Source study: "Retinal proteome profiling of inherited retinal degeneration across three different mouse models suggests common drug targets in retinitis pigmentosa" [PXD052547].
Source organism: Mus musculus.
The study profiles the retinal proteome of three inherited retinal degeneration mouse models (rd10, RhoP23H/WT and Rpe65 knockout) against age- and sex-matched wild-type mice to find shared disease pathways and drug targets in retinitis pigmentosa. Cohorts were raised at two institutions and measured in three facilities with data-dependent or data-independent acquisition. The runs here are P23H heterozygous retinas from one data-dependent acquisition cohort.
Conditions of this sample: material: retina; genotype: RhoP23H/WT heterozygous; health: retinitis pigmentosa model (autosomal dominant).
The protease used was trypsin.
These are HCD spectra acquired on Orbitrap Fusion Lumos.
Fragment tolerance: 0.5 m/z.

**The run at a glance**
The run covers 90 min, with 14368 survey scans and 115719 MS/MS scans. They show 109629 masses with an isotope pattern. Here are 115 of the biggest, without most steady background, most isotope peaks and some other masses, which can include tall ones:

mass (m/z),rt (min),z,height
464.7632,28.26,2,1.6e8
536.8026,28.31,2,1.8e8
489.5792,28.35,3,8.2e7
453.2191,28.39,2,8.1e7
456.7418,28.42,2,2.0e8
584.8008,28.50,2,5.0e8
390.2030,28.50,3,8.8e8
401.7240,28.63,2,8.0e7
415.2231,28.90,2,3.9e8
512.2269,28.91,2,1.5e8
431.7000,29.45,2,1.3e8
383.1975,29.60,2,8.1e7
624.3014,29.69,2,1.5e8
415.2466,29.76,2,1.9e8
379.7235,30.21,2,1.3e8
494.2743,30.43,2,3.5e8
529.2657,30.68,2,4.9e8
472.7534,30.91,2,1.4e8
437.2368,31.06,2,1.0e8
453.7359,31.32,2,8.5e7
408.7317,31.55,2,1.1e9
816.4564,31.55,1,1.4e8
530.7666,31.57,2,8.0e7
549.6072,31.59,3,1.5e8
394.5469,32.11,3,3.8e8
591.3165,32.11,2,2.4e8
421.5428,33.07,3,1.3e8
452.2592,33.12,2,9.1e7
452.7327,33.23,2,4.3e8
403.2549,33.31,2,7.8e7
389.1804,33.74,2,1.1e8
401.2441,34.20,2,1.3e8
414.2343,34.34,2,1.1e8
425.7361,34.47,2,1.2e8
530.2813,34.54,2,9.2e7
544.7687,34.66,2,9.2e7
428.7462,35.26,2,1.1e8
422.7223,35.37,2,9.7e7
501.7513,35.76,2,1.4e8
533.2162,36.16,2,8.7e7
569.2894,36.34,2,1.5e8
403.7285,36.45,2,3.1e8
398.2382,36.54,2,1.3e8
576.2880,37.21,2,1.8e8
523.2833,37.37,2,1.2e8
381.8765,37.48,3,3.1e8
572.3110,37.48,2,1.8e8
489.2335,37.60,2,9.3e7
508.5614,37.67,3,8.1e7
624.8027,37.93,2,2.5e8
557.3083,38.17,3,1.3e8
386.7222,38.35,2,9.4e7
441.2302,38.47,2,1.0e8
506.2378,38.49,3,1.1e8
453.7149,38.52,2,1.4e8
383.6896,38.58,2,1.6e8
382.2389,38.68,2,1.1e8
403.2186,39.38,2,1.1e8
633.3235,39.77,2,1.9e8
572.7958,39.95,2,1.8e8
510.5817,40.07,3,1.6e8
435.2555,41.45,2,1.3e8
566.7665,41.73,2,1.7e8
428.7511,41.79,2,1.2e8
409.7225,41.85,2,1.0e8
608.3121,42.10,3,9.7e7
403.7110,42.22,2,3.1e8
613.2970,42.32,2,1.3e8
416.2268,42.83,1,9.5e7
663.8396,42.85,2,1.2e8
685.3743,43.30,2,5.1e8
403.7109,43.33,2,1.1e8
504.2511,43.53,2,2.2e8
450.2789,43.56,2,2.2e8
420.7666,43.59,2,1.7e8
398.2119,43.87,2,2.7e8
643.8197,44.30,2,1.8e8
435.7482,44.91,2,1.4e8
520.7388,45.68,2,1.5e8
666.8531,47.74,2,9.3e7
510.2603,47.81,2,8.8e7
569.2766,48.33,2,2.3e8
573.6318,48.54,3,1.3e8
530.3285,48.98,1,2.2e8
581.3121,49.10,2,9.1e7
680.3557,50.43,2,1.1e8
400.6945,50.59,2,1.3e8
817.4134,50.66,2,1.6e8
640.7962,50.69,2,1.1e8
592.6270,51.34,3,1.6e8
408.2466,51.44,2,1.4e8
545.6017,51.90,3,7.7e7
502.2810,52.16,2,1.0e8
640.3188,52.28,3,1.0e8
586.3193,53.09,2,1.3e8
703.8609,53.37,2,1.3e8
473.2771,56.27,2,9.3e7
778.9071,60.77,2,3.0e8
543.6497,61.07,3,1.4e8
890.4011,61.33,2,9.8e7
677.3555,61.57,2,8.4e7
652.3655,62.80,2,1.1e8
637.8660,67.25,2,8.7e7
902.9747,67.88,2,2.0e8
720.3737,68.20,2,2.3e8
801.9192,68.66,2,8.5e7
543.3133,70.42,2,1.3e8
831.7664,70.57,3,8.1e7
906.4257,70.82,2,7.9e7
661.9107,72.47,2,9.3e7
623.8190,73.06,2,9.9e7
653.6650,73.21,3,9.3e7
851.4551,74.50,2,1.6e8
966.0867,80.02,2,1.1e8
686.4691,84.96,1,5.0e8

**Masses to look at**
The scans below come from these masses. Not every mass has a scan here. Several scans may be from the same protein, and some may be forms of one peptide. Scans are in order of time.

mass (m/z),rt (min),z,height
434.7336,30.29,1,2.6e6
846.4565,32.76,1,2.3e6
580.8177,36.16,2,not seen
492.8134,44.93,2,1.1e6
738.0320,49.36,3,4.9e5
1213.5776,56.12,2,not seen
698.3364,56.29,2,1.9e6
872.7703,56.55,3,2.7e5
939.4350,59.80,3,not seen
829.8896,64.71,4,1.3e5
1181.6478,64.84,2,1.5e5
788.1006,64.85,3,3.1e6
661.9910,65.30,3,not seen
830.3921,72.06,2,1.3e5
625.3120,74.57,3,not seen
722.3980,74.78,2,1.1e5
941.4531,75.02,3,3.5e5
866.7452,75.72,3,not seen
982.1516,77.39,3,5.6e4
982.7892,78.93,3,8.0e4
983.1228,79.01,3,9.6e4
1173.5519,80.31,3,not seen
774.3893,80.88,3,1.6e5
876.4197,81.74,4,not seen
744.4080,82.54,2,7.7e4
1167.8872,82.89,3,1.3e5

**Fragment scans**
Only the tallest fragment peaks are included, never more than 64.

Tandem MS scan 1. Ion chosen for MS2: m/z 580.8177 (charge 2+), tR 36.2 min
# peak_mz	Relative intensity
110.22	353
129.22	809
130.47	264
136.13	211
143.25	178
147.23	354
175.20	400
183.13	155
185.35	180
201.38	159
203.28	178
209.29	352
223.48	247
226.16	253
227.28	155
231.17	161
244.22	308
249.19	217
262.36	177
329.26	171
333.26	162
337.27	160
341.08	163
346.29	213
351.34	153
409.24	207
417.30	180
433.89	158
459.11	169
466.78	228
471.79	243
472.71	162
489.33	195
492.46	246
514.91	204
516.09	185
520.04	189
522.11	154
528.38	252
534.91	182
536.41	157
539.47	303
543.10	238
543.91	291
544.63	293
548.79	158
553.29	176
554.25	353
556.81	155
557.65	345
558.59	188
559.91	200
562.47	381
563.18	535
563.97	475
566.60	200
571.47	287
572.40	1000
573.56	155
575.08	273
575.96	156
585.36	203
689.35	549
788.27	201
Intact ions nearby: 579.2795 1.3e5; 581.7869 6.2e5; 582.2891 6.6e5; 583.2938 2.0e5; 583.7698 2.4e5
Assigned peaks: [(175.20, "y(1)"), (489.33, "y(4)"), (689.35, "y(6)"), (244.22, "b(2)"), (585.36, "b(5)"), (226.16, "b(2)-H2O")]
Suggested sequence: KDEVISNLSR (0.99)
Source protein: Centrosomal protein POC5 (Poc5, Q9DBS8)

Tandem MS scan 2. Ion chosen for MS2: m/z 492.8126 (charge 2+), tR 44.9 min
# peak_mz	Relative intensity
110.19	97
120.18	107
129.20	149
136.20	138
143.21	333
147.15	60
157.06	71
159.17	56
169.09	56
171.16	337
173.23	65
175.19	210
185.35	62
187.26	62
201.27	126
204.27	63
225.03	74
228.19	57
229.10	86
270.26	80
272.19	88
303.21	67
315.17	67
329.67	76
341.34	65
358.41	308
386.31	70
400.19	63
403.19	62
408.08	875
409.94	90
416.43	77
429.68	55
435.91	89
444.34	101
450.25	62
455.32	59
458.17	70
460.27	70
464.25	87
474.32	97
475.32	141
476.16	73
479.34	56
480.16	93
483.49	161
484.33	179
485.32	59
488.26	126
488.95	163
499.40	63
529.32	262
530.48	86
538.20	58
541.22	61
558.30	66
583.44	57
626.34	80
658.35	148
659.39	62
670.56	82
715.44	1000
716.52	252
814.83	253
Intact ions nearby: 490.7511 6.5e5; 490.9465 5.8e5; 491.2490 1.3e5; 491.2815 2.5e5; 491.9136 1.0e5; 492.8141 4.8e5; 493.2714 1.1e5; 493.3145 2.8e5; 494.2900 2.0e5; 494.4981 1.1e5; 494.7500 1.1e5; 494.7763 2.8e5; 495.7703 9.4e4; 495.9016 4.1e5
Assigned peaks: [(175.19, "y(1)"), (303.21, "y(2)"), (416.43, "y(3)"), (529.32, "y(4)"), (658.35, "y(5)"), (715.44, "y(6)"), (358.41, "y(6)++"), (408.08, "y(7)++"), (464.25, "y(8)++"), (171.16, "b(2)"), (270.26, "b(3)"), (157.06, "y(1)-H2O"), (143.21, "a(2)"), (530.48, "y(4) isotope"), (659.39, "y(5) isotope"), (716.52, "y(6) isotope")]
Suggested sequence: GLVGEIIKR (0.98)
Source protein: Nucleoside diphosphate kinase A (Nme1, P15532) (or a close relative)

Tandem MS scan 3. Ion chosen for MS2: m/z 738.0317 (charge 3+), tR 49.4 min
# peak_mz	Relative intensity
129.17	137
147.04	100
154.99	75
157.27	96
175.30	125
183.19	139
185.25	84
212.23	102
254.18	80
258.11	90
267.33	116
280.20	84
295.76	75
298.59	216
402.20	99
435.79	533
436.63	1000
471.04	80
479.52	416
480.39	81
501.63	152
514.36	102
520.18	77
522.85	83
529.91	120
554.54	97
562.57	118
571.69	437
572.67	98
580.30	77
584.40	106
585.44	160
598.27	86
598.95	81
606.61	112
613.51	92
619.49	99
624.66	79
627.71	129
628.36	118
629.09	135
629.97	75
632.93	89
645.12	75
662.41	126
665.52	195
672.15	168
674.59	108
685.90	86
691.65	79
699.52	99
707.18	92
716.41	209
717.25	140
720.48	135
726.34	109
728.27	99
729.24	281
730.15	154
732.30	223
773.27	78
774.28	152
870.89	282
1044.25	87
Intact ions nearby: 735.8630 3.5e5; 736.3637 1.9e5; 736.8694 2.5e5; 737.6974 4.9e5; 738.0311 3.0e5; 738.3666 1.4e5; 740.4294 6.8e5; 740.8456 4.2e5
Assigned peaks: [(175.30, "y(1)"), (402.20, "y(3)"), (501.63, "y(4)"), (716.41, "y(6)"), (435.79, "y(8)++"), (584.40, "y(11)++"), (129.17, "b(2)"), (580.30, "b(6)"), (522.85, "b(10)++"), (571.69, "b(11)++"), (157.27, "y(1)-H2O"), (479.52, "b(9)++ or y(9)++"), (699.52, "y(6)-NH3 or a(7)")]
Suggested sequence: GAQADHFTESPLSPGSQVQVR as its M+1 isotope (0.85)
Source protein: Alanyl-tRNA editing protein Aarsd1 (Aarsd1, Q3THG9)

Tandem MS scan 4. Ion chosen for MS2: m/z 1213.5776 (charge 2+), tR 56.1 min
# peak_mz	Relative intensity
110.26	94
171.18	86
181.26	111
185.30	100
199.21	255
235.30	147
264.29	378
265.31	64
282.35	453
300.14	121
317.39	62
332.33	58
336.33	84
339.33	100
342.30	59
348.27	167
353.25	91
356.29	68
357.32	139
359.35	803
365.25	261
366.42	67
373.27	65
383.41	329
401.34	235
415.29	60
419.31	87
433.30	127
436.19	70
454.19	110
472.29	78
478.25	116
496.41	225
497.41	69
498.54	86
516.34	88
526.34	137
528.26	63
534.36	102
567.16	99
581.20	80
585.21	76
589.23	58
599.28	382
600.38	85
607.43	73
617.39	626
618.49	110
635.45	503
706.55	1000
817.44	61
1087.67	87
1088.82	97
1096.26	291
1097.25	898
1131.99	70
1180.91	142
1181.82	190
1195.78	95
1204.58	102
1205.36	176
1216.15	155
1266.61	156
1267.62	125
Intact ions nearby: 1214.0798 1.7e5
Assigned peaks: [(359.35, "y(3)"), (496.41, "y(4)"), (706.55, "y(6)"), (235.30, "b(2)"), (332.33, "b(3)"), (433.30, "b(4)"), (534.36, "b(5)"), (635.45, "b(6)"), (342.30, "y(3)-NH3"), (817.44, "y(7)-NH3"), (1087.67, "y(20)-H2O++"), (415.29, "b(4)-H2O"), (516.34, "b(5)-H2O"), (617.39, "b(6)-H2O"), (607.43, "a(6)"), (1204.58, "prec-H2O++"), (110.26, "immonium H"), (497.41, "y(4) isotope"), (618.49, "b(6)-H2O isotope")]
Suggested sequence: YAPTTTPSPEDGFEVQPLHPDK (0.90)
Source protein: Sodium- and chloride-dependent glycine transporter 1 (Slc6a9, P28571)

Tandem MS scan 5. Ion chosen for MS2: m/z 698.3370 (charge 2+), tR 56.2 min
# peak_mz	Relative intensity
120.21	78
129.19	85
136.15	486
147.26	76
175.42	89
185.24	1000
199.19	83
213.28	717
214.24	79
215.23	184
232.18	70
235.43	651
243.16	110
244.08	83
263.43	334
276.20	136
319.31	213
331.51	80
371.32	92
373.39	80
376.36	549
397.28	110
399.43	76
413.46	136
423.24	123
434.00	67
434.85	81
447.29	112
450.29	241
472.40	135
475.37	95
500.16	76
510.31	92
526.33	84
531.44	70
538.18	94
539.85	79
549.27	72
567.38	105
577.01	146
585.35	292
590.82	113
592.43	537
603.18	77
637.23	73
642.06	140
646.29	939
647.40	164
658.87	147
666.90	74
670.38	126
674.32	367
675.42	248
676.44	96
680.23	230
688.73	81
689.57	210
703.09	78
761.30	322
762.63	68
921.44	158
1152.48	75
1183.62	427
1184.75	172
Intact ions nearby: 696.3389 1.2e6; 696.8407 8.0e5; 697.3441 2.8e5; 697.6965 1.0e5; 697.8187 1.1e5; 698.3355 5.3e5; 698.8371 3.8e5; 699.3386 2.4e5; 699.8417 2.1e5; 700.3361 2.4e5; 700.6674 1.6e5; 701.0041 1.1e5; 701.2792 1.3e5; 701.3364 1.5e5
Assigned peaks: [(147.26, "y(1)"), (319.31, "y(3)"), (450.29, "y(4)"), (549.27, "y(5)"), (646.29, "y(6)"), (761.30, "y(7)"), (921.44, "y(8)"), (1183.62, "y(10)"), (592.43, "y(10)++"), (642.06, "y(11)++"), (213.28, "b(2)"), (376.36, "b(3)"), (475.37, "b(4)"), (129.19, "y(1)-H2O"), (531.44, "y(5)-H2O"), (185.24, "a(2)"), (689.57, "prec-H2O++"), (136.15, "immonium Y"), (647.40, "y(6) isotope"), (1184.75, "y(10) isotope")]
Suggested sequence: LVYVC(+57.02)DPVMGDK (0.99)
Source protein: Pyridoxal kinase (Pdxk, Q8K183)

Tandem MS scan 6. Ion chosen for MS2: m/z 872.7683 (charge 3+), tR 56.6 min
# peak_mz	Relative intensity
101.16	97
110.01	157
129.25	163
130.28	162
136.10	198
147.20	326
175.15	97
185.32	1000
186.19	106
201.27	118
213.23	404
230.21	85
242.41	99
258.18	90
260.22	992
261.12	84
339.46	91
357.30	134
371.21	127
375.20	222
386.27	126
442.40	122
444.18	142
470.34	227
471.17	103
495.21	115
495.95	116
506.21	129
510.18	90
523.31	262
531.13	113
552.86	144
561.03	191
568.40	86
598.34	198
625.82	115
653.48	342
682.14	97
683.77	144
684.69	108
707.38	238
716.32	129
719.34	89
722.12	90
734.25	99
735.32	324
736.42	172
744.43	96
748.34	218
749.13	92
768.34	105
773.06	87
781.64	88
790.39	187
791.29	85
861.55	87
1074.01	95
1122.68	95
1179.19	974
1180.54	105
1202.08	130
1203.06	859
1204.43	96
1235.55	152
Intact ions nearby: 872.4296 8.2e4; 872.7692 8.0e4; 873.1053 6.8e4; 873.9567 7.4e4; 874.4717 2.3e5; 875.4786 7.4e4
Assigned peaks: [(147.20, "y(1)"), (260.22, "y(2)"), (375.20, "y(3)"), (506.21, "y(4)"), (653.48, "y(5)"), (790.39, "y(6)"), (561.03, "y(9)++"), (716.32, "y(19)+++"), (773.06, "y(21)+++"), (1202.08, "y(22)++"), (213.23, "b(2)"), (470.34, "b(5)"), (598.34, "b(6)"), (735.32, "b(7)"), (552.86, "b(12)++"), (683.77, "b(14)++"), (185.32, "a(2)"), (861.55, "a(9)"), (357.30, "b(4) or y(3)-H2O"), (110.01, "immonium H"), (136.10, "immonium Y"), (736.42, "b(7) isotope"), (791.29, "y(6) isotope")]
Suggested sequence: LVSGIQHPGSAGVYETTQHFMDIK as its M+1 isotope (0.50) or LVSGIQHPGSAGVYETTQ(+0.98)HFMDIK (0.35)
Source protein: Protein ERGIC-53 (Lman1, Q9D0F3)

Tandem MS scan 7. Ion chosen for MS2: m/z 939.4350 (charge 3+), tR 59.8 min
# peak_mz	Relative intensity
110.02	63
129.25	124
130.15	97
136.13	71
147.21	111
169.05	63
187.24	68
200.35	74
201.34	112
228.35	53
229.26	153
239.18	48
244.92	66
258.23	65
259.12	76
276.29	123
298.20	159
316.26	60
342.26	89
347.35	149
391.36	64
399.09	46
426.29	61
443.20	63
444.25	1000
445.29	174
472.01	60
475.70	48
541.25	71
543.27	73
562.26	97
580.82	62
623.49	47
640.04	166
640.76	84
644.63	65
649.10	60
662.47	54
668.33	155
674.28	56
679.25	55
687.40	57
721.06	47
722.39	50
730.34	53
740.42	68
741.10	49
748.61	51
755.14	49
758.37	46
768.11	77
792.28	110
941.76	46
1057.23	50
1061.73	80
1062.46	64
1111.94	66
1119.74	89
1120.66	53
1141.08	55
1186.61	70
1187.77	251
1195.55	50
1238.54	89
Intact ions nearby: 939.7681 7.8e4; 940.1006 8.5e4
Assigned peaks: [(147.21, "y(1)"), (276.29, "y(2)"), (347.35, "y(3)"), (444.25, "y(4)"), (543.27, "y(5)"), (640.04, "y(11)++"), (1187.77, "y(20)++"), (1238.54, "y(21)++"), (229.26, "b(2)"), (342.26, "b(3)"), (443.20, "b(4)"), (740.42, "b(6)"), (1195.55, "b(10)"), (129.25, "y(1)-H2O"), (258.23, "y(2)-H2O"), (562.26, "b(5)-H2O"), (722.39, "b(6)-H2O"), (201.34, "a(2)"), (110.02, "immonium H"), (445.29, "y(4) isotope")]
Suggested sequence: DLLTHC(+57.02)VIQDDLDKDC(+57.02)SNMVPAEK (0.99)
Source protein: Acyl-coenzyme A thioesterase 11 (Acot11, Q8VHQ9)

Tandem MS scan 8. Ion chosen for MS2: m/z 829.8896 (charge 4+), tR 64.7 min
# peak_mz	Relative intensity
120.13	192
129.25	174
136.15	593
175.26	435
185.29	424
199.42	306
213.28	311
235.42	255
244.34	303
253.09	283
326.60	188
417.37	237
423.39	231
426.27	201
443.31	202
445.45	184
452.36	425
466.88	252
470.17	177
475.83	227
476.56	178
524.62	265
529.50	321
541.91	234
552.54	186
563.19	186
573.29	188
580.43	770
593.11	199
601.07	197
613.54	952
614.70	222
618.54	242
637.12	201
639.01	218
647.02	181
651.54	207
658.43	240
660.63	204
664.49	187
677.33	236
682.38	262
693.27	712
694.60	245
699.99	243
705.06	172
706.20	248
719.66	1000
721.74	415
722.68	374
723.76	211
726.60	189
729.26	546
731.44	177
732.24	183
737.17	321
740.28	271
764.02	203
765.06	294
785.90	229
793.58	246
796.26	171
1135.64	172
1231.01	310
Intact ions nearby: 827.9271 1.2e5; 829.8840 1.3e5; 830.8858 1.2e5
Assigned peaks: [(175.26, "y(1)"), (452.36, "y(3)"), (580.43, "y(4)"), (693.27, "y(5)"), (651.54, "b(5)"), (326.60, "b(5)++"), (426.27, "b(7)++"), (475.83, "b(8)++"), (613.54, "b(10)++"), (719.66, "b(12)++"), (601.07, "b(15)+++"), (1231.01, "b(21)++"), (253.09, "b(4)++ or b(2)-NH3"), (120.13, "immonium F"), (136.15, "immonium Y")]
Suggested sequence: LRPHFLSVC(+57.02)DPDFSQINC(+57.02)SEGYIQNYR as its M+1 isotope (0.75) or LRPHFLSVC(+57.02)DPDFSQIN(+0.98)C(+57.02)SEGYIQNYR (0.10) or LRPHFLSVC(+57.02)DPDFSQ(+0.98)INC(+57.02)SEGYIQNYR (0.05)
Source protein: Phospholipid phosphatase 3 (Plpp3, Q99JY8)

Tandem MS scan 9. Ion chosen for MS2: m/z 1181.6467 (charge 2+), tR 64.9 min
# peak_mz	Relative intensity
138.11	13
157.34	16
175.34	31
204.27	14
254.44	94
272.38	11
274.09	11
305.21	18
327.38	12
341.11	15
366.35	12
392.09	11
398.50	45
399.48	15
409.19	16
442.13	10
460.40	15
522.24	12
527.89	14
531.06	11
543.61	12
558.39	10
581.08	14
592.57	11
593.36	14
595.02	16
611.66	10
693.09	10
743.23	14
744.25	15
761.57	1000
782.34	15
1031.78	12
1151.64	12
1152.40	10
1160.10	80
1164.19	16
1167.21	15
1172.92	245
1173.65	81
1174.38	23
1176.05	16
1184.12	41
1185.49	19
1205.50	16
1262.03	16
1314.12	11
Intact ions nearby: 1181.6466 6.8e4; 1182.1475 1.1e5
Assigned peaks: [(175.34, "y(1)"), (761.57, "y(7)"), (254.44, "b(2)"), (1172.92, "prec-H2O++")]
Suggested sequence: RPGTLSPQPLLTPQDPAALSFR (0.90)
Source protein: Purkinje cell protein 2 (Pcp2, P12660)

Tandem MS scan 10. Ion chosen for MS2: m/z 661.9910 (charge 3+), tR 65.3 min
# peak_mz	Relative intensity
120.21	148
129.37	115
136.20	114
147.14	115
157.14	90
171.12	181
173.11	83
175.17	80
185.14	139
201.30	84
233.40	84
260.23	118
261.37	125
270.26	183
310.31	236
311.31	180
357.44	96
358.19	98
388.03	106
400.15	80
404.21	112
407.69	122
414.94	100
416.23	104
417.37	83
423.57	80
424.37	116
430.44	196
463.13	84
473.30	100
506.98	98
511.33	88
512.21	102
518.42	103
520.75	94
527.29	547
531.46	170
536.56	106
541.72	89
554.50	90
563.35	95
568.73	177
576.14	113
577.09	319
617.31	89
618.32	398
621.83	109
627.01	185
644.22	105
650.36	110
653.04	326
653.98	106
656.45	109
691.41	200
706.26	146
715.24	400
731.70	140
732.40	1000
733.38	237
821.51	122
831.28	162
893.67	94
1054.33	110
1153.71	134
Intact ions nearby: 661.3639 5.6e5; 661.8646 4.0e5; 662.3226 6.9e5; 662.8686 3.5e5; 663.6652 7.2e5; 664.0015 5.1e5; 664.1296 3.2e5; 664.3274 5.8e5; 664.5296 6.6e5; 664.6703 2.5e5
Assigned peaks: [(175.17, "y(1)"), (531.46, "y(4)"), (618.32, "y(5)"), (732.40, "y(6)"), (831.28, "y(7)"), (520.75, "b(9)++"), (1153.71, "b(10)"), (577.09, "b(10)++"), (627.01, "b(11)++"), (157.14, "y(1)-H2O"), (260.23, "b(3)-H2O"), (120.21, "immonium F"), (136.20, "immonium Y"), (733.38, "y(6) isotope")]
Suggested sequence: GYGHYFDLSLVNSNLER (0.90)
Source protein: MAGUK p55 subfamily member 2 (Mpp2, Q9WV34)

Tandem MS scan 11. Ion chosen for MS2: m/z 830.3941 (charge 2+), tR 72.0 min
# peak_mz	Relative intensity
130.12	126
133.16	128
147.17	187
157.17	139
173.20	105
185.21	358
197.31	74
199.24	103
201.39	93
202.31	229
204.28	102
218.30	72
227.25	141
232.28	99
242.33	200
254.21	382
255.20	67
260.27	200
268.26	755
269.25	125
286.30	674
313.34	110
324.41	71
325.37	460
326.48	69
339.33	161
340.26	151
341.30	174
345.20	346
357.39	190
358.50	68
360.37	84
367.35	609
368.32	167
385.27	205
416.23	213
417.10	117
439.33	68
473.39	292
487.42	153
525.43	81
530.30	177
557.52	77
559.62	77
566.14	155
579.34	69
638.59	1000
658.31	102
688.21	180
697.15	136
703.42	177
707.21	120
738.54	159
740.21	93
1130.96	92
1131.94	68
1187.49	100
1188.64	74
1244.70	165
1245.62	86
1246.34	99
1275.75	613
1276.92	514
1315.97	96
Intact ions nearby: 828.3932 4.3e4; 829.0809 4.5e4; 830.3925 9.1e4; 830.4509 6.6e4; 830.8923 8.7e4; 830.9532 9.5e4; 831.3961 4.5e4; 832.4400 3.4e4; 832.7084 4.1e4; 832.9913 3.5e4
Assigned peaks: [(147.17, "y(1)"), (260.27, "y(2)"), (487.42, "y(4)"), (703.42, "y(6)"), (566.14, "y(10)++"), (1244.70, "y(12)"), (658.31, "y(13)++"), (738.54, "y(14)++"), (185.21, "b(2)"), (345.20, "b(3)"), (416.23, "b(4)"), (473.39, "b(5)"), (530.30, "b(6)"), (130.12, "y(1)-NH3"), (242.33, "y(2)-H2O"), (157.17, "a(2)"), (1245.62, "y(12) isotope")]
Suggested sequence: (+42.01)-AAC(+57.02)AGGPGSWSENILK (0.99)
Source protein: Protein FAM151B (Fam151b, D3YUE4)

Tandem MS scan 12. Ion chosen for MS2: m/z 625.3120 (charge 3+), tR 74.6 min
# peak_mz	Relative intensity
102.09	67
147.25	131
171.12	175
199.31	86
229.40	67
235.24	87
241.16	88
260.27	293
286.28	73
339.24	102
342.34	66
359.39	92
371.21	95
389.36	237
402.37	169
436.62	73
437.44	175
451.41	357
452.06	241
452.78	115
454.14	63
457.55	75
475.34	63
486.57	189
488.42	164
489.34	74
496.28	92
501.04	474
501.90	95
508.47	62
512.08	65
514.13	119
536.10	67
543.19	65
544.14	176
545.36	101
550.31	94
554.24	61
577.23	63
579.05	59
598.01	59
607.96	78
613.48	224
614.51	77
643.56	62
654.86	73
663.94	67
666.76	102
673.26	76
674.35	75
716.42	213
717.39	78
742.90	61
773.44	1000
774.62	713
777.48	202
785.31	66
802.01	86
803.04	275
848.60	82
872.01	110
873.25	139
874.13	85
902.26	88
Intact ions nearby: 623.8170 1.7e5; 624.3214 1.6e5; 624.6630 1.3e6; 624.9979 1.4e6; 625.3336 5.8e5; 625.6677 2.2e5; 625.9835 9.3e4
Assigned peaks: [(147.25, "y(1)"), (260.27, "y(2)"), (501.04, "y(9)++"), (873.25, "y(16)++"), (486.57, "b(9)++"), (773.44, "y(7)-NH3"), (241.16, "b(2)-H2O"), (785.31, "b(7)-H2O"), (102.09, "a(1)"), (359.39, "a(3)")]
Suggested sequence: EEQVMDAAPIKEEGSLK (0.55) or MSSTFIGNSTAIQELFK (0.10)
Source protein: Box C/D snoRNA protein 1 (Znhit6, Q3UFB2), if the peptide is right

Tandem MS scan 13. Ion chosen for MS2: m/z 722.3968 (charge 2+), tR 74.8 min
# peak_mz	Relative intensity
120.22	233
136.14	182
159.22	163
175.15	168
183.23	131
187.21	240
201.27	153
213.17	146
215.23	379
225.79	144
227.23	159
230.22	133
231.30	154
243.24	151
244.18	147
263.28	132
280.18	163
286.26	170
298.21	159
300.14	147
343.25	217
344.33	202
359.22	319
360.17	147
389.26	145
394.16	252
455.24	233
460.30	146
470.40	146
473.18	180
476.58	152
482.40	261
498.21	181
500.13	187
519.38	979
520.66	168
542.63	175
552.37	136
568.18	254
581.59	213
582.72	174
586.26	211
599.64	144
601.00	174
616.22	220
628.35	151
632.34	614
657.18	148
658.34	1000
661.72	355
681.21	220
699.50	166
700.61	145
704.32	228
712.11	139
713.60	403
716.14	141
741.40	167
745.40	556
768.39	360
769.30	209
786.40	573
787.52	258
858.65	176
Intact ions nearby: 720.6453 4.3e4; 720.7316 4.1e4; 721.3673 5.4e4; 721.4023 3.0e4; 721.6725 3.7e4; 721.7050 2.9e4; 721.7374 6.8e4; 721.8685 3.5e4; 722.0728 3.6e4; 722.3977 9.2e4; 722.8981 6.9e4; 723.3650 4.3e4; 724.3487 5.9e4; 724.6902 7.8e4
Assigned peaks: [(175.15, "y(1)"), (359.22, "y(3)"), (519.38, "y(4)"), (632.34, "y(5)"), (745.40, "y(6)"), (858.65, "y(7)"), (658.34, "y(11)++"), (243.24, "b(2)"), (473.18, "b(4)"), (586.26, "b(5)"), (699.50, "b(6)"), (455.24, "b(4)-H2O"), (215.23, "a(2)"), (713.60, "prec-H2O++")]
Suggested sequence: ELTELLLLC(+57.02)PSR (0.99)
Source protein: PR domain zinc finger protein 8 (Prdm8, Q8BZ97)

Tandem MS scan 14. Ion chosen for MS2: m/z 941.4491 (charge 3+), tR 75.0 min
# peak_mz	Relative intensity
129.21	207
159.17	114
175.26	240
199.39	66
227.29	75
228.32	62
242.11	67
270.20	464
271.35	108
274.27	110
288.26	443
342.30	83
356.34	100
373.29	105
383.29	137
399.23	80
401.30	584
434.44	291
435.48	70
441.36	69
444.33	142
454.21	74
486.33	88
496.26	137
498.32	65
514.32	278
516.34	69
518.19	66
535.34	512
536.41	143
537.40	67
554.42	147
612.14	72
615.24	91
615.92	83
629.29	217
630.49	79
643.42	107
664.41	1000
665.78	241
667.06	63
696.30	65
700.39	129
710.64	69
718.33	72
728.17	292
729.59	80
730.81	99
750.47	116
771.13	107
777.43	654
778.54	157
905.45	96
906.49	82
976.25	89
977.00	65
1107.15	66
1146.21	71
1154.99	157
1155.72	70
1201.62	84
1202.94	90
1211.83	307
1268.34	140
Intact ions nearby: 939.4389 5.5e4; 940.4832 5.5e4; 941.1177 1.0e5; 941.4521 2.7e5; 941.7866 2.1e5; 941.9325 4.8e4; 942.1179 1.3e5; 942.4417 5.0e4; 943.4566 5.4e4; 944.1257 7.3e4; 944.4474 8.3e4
Assigned peaks: [(274.27, "y(2)"), (434.44, "y(3)"), (535.34, "y(4)"), (664.41, "y(5)"), (777.43, "y(6)"), (905.45, "y(7)"), (554.42, "y(9)++"), (612.14, "y(10)++"), (1154.99, "y(19)++"), (288.26, "b(3)"), (401.30, "b(4)"), (514.32, "b(5)"), (629.29, "b(6)"), (518.19, "y(4)-NH3"), (270.20, "b(3)-H2O"), (383.29, "b(4)-H2O"), (496.26, "b(5)-H2O"), (373.29, "a(4)"), (486.33, "a(5)"), (700.39, "a(7)"), (175.26, "y(1) or b(2)"), (159.17, "immonium W"), (435.48, "y(3) isotope"), (536.41, "y(4) isotope"), (778.54, "y(6) isotope")]
Suggested sequence: SSILLDVKPWDDETDMAQLETC(+57.02)VR as its M+1 isotope (0.40) or SSILLDVKPWDDETDMAQ(+0.98)LETC(+57.02)VR (0.20)
Source protein: Isoform 3 of Elongation factor 1-delta (Eef1d, P57776-3) (or a close relative), if the peptide is right

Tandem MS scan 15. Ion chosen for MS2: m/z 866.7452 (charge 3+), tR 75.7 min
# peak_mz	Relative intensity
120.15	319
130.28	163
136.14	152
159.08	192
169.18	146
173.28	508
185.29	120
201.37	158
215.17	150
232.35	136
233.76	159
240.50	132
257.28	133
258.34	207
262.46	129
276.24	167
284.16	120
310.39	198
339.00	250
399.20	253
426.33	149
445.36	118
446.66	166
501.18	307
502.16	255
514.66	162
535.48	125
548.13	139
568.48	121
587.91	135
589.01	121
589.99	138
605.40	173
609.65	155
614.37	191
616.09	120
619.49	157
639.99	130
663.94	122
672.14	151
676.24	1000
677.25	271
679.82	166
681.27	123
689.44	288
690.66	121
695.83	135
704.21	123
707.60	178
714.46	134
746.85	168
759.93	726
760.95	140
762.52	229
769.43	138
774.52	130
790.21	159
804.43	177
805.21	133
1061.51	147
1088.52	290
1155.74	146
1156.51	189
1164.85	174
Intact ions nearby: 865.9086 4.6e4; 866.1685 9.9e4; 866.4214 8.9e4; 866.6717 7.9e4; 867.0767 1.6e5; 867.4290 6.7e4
Assigned peaks: none made
Suggested sequence: unassigned

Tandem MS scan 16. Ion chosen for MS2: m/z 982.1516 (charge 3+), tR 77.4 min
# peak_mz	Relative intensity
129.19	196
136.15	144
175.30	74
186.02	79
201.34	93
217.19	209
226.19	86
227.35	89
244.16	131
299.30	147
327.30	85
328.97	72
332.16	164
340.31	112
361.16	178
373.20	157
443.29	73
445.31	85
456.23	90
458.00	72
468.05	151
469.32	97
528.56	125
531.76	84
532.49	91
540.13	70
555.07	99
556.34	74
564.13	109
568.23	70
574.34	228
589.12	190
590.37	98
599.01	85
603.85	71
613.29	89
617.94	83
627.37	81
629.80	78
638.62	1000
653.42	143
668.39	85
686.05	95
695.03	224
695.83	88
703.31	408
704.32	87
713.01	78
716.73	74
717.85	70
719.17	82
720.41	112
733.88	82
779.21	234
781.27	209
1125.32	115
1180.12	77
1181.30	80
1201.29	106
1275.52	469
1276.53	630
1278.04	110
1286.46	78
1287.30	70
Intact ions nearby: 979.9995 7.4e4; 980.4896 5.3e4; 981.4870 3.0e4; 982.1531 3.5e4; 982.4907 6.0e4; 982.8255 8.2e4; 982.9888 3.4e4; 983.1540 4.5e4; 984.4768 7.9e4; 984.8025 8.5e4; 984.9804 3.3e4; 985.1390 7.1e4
Assigned peaks: [(175.30, "y(1)"), (361.16, "y(2)"), (574.34, "y(5)"), (703.31, "y(6)"), (1275.52, "y(11)"), (638.62, "y(11)++"), (695.03, "y(12)++"), (186.02, "b(2)"), (540.13, "b(5)"), (653.42, "b(6)"), (327.30, "b(6)++"), (781.27, "b(7)"), (564.13, "b(10)++"), (613.29, "b(11)++"), (779.21, "b(14)++"), (443.29, "y(3)-NH3"), (556.34, "y(5)-H2O"), (704.32, "y(6) isotope")]
Suggested sequence: GQKPELQMLTVSEDLPFDNVEGGVWR (0.90)
Source protein: Alpha-mannosidase 2x (Man2a2, Q8BRK9)

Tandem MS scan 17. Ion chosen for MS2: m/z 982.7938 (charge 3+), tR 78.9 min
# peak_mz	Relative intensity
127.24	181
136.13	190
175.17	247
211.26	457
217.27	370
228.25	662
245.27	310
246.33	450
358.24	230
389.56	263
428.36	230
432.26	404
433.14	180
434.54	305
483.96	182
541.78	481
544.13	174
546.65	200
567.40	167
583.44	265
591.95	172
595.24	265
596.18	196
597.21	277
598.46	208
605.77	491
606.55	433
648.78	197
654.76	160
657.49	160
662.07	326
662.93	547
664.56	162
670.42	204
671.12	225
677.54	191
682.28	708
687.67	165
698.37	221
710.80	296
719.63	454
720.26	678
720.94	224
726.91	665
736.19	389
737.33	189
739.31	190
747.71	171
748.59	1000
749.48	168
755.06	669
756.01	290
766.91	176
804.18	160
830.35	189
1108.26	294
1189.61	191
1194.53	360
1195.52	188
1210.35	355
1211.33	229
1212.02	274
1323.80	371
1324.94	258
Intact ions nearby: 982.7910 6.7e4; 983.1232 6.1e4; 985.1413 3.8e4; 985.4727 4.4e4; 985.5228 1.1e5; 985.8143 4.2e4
Assigned peaks: [(175.17, "y(1)"), (246.33, "y(2)"), (432.26, "y(3)"), (595.24, "y(4)"), (682.28, "y(5)"), (1194.53, "y(9)"), (748.59, "y(12)++"), (228.25, "b(2)"), (736.19, "b(7)"), (434.54, "b(8)++"), (483.96, "b(9)++"), (1210.35, "b(11)"), (605.77, "b(11)++"), (1323.80, "b(12)"), (755.06, "b(14)++"), (136.13, "immonium Y"), (737.33, "b(7) isotope"), (1195.52, "y(9) isotope"), (1211.33, "b(11) isotope"), (1324.94, "b(12) isotope")]
Suggested sequence: ARPPGQEMVDELQGPFSYDFSYWAR (0.99)
Source protein: BOS complex subunit NOMO1 (Nomo1, Q6GQT9)

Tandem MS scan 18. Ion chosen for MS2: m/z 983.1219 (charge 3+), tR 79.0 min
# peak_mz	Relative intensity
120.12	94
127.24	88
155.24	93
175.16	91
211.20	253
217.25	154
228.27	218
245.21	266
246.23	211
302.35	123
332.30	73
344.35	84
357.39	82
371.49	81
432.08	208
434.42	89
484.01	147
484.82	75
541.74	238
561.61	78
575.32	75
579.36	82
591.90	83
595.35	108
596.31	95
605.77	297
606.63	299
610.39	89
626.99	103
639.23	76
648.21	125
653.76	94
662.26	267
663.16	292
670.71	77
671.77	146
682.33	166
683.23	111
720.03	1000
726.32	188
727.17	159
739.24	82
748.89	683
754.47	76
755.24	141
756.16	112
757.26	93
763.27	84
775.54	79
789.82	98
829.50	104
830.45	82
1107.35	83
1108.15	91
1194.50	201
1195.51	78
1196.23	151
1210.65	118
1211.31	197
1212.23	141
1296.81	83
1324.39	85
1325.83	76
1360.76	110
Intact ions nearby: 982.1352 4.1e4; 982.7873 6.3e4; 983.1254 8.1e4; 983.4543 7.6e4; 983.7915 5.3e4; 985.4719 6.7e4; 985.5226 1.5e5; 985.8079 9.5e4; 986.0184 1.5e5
Assigned peaks: [(175.16, "y(1)"), (432.08, "y(3)"), (595.35, "y(4)"), (682.33, "y(5)"), (829.50, "y(6)"), (1107.35, "y(8)"), (1194.50, "y(9)"), (720.03, "y(11)++"), (434.42, "b(8)++"), (484.01, "b(9)++"), (1210.65, "b(11)"), (605.77, "b(11)++"), (662.26, "b(12)++"), (726.32, "b(13)++"), (755.24, "b(14)++"), (211.20, "b(2)-NH3"), (579.36, "a(6)"), (228.27, "b(2) or y(2)-H2O"), (120.12, "immonium F"), (1195.51, "y(9) isotope")]
Suggested sequence: ARPPGQEMVDELQGPFSYDFSYWAR as its M+1 isotope (0.85)
Source protein: BOS complex subunit NOMO1 (Nomo1, Q6GQT9)

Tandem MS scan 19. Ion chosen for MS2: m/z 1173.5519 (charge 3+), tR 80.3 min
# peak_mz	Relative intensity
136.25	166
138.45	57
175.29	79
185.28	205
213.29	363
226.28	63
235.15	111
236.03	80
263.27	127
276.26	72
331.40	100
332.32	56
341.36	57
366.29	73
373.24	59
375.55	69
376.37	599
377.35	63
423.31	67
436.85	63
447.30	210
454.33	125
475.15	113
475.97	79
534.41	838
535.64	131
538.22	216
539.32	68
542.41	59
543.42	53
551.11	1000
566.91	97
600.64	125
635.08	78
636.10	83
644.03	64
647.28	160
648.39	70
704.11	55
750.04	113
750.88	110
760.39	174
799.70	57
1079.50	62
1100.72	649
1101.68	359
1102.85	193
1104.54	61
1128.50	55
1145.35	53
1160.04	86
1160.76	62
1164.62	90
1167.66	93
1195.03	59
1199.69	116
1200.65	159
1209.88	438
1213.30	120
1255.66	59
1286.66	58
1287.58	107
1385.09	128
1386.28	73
Assigned peaks: [(175.29, "y(1)"), (534.41, "y(4)"), (647.28, "y(5)"), (760.39, "y(6)"), (1100.72, "y(9)"), (551.11, "y(9)++"), (1199.69, "y(10)"), (600.64, "y(10)++"), (1213.30, "y(21)++"), (1286.66, "y(22)++"), (1385.09, "y(24)++"), (213.29, "b(2)"), (376.37, "b(3)"), (475.15, "b(4)"), (1160.04, "b(20)++"), (1209.88, "b(21)++"), (1200.65, "b(21)-H2O++"), (185.28, "a(2)"), (447.30, "a(4)"), (1167.66, "prec-H2O+++"), (136.25, "immonium Y"), (377.35, "b(3) isotope"), (648.39, "y(5) isotope"), (1101.68, "y(9) isotope")]
Suggested sequence: LVYVC(+57.02)DPVM(+15.99)GDKWN(+0.98)GEGSMYVPQDLLPVYR as its M+1 isotope (0.80) or LVYVC(+57.02)DPVM(+15.99)GDKWNGEGSMYVPQ(+0.98)DLLPVYR as its M+1 isotope (0.05)
Source protein: Pyridoxal kinase (Pdxk, Q8K183)

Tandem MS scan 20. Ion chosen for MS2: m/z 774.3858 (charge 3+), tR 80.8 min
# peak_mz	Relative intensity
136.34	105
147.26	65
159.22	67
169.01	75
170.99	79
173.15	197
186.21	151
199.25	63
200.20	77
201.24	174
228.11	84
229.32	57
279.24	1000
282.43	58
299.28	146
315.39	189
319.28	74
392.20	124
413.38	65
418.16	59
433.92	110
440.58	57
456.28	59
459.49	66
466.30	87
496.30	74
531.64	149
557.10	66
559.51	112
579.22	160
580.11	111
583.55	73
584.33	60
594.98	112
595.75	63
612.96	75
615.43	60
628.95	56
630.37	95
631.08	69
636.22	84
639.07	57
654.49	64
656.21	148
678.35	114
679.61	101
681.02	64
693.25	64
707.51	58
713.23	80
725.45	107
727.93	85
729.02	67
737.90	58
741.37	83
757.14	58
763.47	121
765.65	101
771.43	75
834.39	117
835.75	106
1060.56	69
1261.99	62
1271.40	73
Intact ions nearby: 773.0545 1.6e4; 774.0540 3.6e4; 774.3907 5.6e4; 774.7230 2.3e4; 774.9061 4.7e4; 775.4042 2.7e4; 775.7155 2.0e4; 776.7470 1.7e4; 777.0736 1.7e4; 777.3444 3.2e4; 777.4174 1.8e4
Assigned peaks: [(147.26, "y(1)"), (319.28, "y(3)"), (466.30, "y(4)"), (579.22, "y(5)"), (763.47, "y(7)"), (834.39, "y(8)"), (531.64, "y(10)++"), (631.08, "y(13)++"), (201.24, "b(2)"), (315.39, "b(3)"), (656.21, "b(6)"), (559.51, "b(11)++"), (594.98, "b(12)++"), (630.37, "b(13)++"), (173.15, "a(2)"), (136.34, "immonium Y")]
Suggested sequence: SINPDEAVAYGAAVQAAILM(+15.99)GDK as its M+1 isotope (0.60) or SINPDEAVAYGAAVQ(+0.98)AAILM(+15.99)GDK (0.25)
Source protein: Heat shock 70 kDa protein 1A (Hspa1a, Q61696) (or a close relative)

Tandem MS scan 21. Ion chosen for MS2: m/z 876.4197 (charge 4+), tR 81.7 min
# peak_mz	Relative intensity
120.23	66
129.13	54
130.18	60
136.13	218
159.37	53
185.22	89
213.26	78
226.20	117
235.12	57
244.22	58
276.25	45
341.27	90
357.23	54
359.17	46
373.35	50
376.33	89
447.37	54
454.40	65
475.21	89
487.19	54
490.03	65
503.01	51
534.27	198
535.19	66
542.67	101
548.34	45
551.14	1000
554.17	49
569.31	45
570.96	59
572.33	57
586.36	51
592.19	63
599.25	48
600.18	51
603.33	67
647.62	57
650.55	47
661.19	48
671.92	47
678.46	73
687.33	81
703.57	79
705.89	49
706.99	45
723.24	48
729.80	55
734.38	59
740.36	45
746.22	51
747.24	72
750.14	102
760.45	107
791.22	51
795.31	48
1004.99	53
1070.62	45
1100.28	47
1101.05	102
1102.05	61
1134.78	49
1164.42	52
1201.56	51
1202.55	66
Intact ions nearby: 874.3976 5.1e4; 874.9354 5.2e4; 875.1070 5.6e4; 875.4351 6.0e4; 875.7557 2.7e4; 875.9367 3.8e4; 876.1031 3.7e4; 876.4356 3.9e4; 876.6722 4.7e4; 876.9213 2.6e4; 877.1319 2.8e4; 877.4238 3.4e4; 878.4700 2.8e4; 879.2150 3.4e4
Assigned peaks: [(534.27, "y(4)"), (760.45, "y(6)"), (551.14, "y(9)++"), (213.26, "b(2)"), (376.33, "b(3)"), (475.21, "b(4)"), (750.14, "b(6)"), (1004.99, "b(18)++"), (1070.62, "b(19)++"), (1201.56, "b(21)++"), (185.22, "a(2)"), (136.13, "immonium Y"), (535.19, "y(4) isotope")]
Suggested sequence: LVYVC(+57.02)DPVMGDKWN(+0.98)GEGSMYVPQDLLPVYR as its M+1 isotope (0.90)
Source protein: Pyridoxal kinase (Pdxk, Q8K183)

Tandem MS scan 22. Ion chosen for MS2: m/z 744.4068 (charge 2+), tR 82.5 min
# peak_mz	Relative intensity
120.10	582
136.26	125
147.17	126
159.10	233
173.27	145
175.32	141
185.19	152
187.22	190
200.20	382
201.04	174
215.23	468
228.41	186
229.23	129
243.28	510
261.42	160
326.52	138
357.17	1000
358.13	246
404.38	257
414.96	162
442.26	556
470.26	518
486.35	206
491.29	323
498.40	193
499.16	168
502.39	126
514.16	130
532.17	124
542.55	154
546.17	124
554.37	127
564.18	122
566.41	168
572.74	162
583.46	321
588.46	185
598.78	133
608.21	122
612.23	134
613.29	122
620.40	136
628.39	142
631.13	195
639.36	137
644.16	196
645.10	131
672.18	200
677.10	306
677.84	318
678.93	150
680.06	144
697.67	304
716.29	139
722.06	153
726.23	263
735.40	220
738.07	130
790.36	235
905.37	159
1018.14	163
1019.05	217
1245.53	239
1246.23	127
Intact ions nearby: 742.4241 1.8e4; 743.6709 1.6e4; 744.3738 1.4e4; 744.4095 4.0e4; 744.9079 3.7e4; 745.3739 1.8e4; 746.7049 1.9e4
Assigned peaks: [(147.17, "y(1)"), (404.38, "y(4)"), (491.29, "y(5)"), (677.10, "y(6)"), (790.36, "y(7)"), (905.37, "y(8)"), (1245.53, "y(11)"), (243.28, "b(2)"), (357.17, "b(3)"), (470.26, "b(4)"), (583.46, "b(5)"), (215.23, "a(2)"), (442.26, "a(4)"), (566.41, "b(5)-NH3 or y(10)++"), (735.40, "prec-H2O++"), (159.10, "immonium W"), (358.13, "b(3) isotope")]
Suggested sequence: LENILDIWSSGLK (0.99)
Source protein: Centrosomal protein POC5 (Poc5, Q9DBS8)

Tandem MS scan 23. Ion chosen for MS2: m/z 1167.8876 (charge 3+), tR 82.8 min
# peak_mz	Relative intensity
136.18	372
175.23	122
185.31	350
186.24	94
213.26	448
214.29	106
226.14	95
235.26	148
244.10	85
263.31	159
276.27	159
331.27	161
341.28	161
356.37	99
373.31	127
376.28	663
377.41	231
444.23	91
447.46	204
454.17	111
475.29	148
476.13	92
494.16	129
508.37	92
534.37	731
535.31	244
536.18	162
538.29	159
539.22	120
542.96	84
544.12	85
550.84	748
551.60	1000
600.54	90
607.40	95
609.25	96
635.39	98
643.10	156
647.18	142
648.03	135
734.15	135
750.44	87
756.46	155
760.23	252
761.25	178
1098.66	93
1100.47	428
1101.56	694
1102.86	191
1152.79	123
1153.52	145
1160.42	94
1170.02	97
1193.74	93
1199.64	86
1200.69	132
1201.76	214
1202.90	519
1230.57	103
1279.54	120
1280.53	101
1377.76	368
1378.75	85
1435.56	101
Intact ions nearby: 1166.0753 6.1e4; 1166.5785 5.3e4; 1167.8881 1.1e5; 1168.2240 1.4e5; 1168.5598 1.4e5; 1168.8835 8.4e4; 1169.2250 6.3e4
Compared with scan 5, the neutral mass is about 2105.98 Da heavier. Shared peaks include scan 5's b(2), b(3) and b(4).
Assigned peaks: [(175.23, "y(1)"), (534.37, "y(4)"), (1100.47, "y(9)"), (550.84, "y(9)++"), (1199.64, "y(10)"), (600.54, "y(10)++"), (213.26, "b(2)"), (376.28, "b(3)"), (475.29, "b(4)"), (635.39, "b(5)"), (750.44, "b(6)"), (1377.76, "b(12)"), (1201.76, "b(21)++"), (185.31, "a(2)"), (607.40, "a(5)"), (136.18, "immonium Y"), (377.41, "b(3) isotope"), (535.31, "y(4) isotope"), (1378.75, "b(12) isotope")]
Suggested sequence: LVYVC(+57.02)DPVMGDKWN(+0.98)GEGSMYVPQDLLPVYR (0.75) or LVYVC(+57.02)DPVMGDKWNGEGSMYVPQDLLPVYR as its M+1 isotope (0.05) or LVYVC(+57.02)DPVMGDKWNGEGSMYVPQ(+0.98)DLLPVYR (0.05)
Source protein: Pyridoxal kinase (Pdxk, Q8K183)

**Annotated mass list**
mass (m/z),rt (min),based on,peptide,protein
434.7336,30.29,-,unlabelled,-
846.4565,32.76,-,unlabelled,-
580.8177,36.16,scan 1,KDEVISNLSR,Poc5
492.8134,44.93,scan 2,GLVGEIIKR,Nme1 (or a close relative)
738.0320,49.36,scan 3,GAQADHFTESPLSPGSQVQVR as its M+1 isotope,Aarsd1
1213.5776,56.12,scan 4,YAPTTTPSPEDGFEVQPLHPDK,Slc6a9
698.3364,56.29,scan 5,LVYVC(+57.02)DPVMGDK,Pdxk
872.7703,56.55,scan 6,LVSGIQHPGSAGVYETTQHFMDIK as its M+1 isotope (modification uncertain),Lman1
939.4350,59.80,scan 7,DLLTHC(+57.02)VIQDDLDKDC(+57.02)SNMVPAEK,Acot11
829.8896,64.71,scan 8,LRPHFLSVC(+57.02)DPDFSQINC(+57.02)SEGYIQNYR as its M+1 isotope (modification uncertain),Plpp3
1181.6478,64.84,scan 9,RPGTLSPQPLLTPQDPAALSFR,Pcp2
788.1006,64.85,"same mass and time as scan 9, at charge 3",RPGTLSPQPLLTPQDPAALSFR,Pcp2
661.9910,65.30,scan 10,GYGHYFDLSLVNSNLER,Mpp2
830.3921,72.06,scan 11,(+42.01)-AAC(+57.02)AGGPGSWSENILK,Fam151b
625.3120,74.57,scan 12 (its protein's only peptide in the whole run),EEQVMDAAPIKEEGSLK (uncertain),"Znhit6, if the peptide is right (rests on one peptide)"
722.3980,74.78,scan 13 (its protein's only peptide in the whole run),ELTELLLLC(+57.02)PSR,Prdm8 (rests on one peptide)
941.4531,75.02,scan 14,SSILLDVKPWDDETDMAQLETC(+57.02)VR as its M+1 isotope (only a guess),"Eef1d (or a close relative), if the peptide is right"
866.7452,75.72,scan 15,unlabelled,-
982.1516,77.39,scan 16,GQKPELQMLTVSEDLPFDNVEGGVWR,Man2a2
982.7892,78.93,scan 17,ARPPGQEMVDELQGPFSYDFSYWAR,Nomo1
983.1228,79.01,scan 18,ARPPGQEMVDELQGPFSYDFSYWAR as its M+1 isotope,Nomo1
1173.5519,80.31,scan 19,LVYVC(+57.02)DPVM(+15.99)GDKWN(+0.98)GEGSMYVPQDLLPVYR as its M+1 isotope (uncertain),Pdxk
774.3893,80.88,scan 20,SINPDEAVAYGAAVQAAILM(+15.99)GDK as its M+1 isotope (uncertain),Hspa1a (or a close relative)
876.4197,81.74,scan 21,LVYVC(+57.02)DPVMGDKWN(+0.98)GEGSMYVPQDLLPVYR as its M+1 isotope,Pdxk
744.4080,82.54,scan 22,LENILDIWSSGLK,Poc5
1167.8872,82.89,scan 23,LVYVC(+57.02)DPVMGDKWN(+0.98)GEGSMYVPQDLLPVYR (modification uncertain),Pdxk

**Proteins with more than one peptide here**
- Scans 1 and 22: 2 peptides of Centrosomal protein POC5 (Poc5, Q9DBS8). These scans cover residues 143-155 and 212-221 of its 558 residues.
- Scans 5, 19, 21 and 23: 2 peptides of Pyridoxal kinase (Pdxk, Q8K183). These scans cover residues 108-137 of its 312 residues.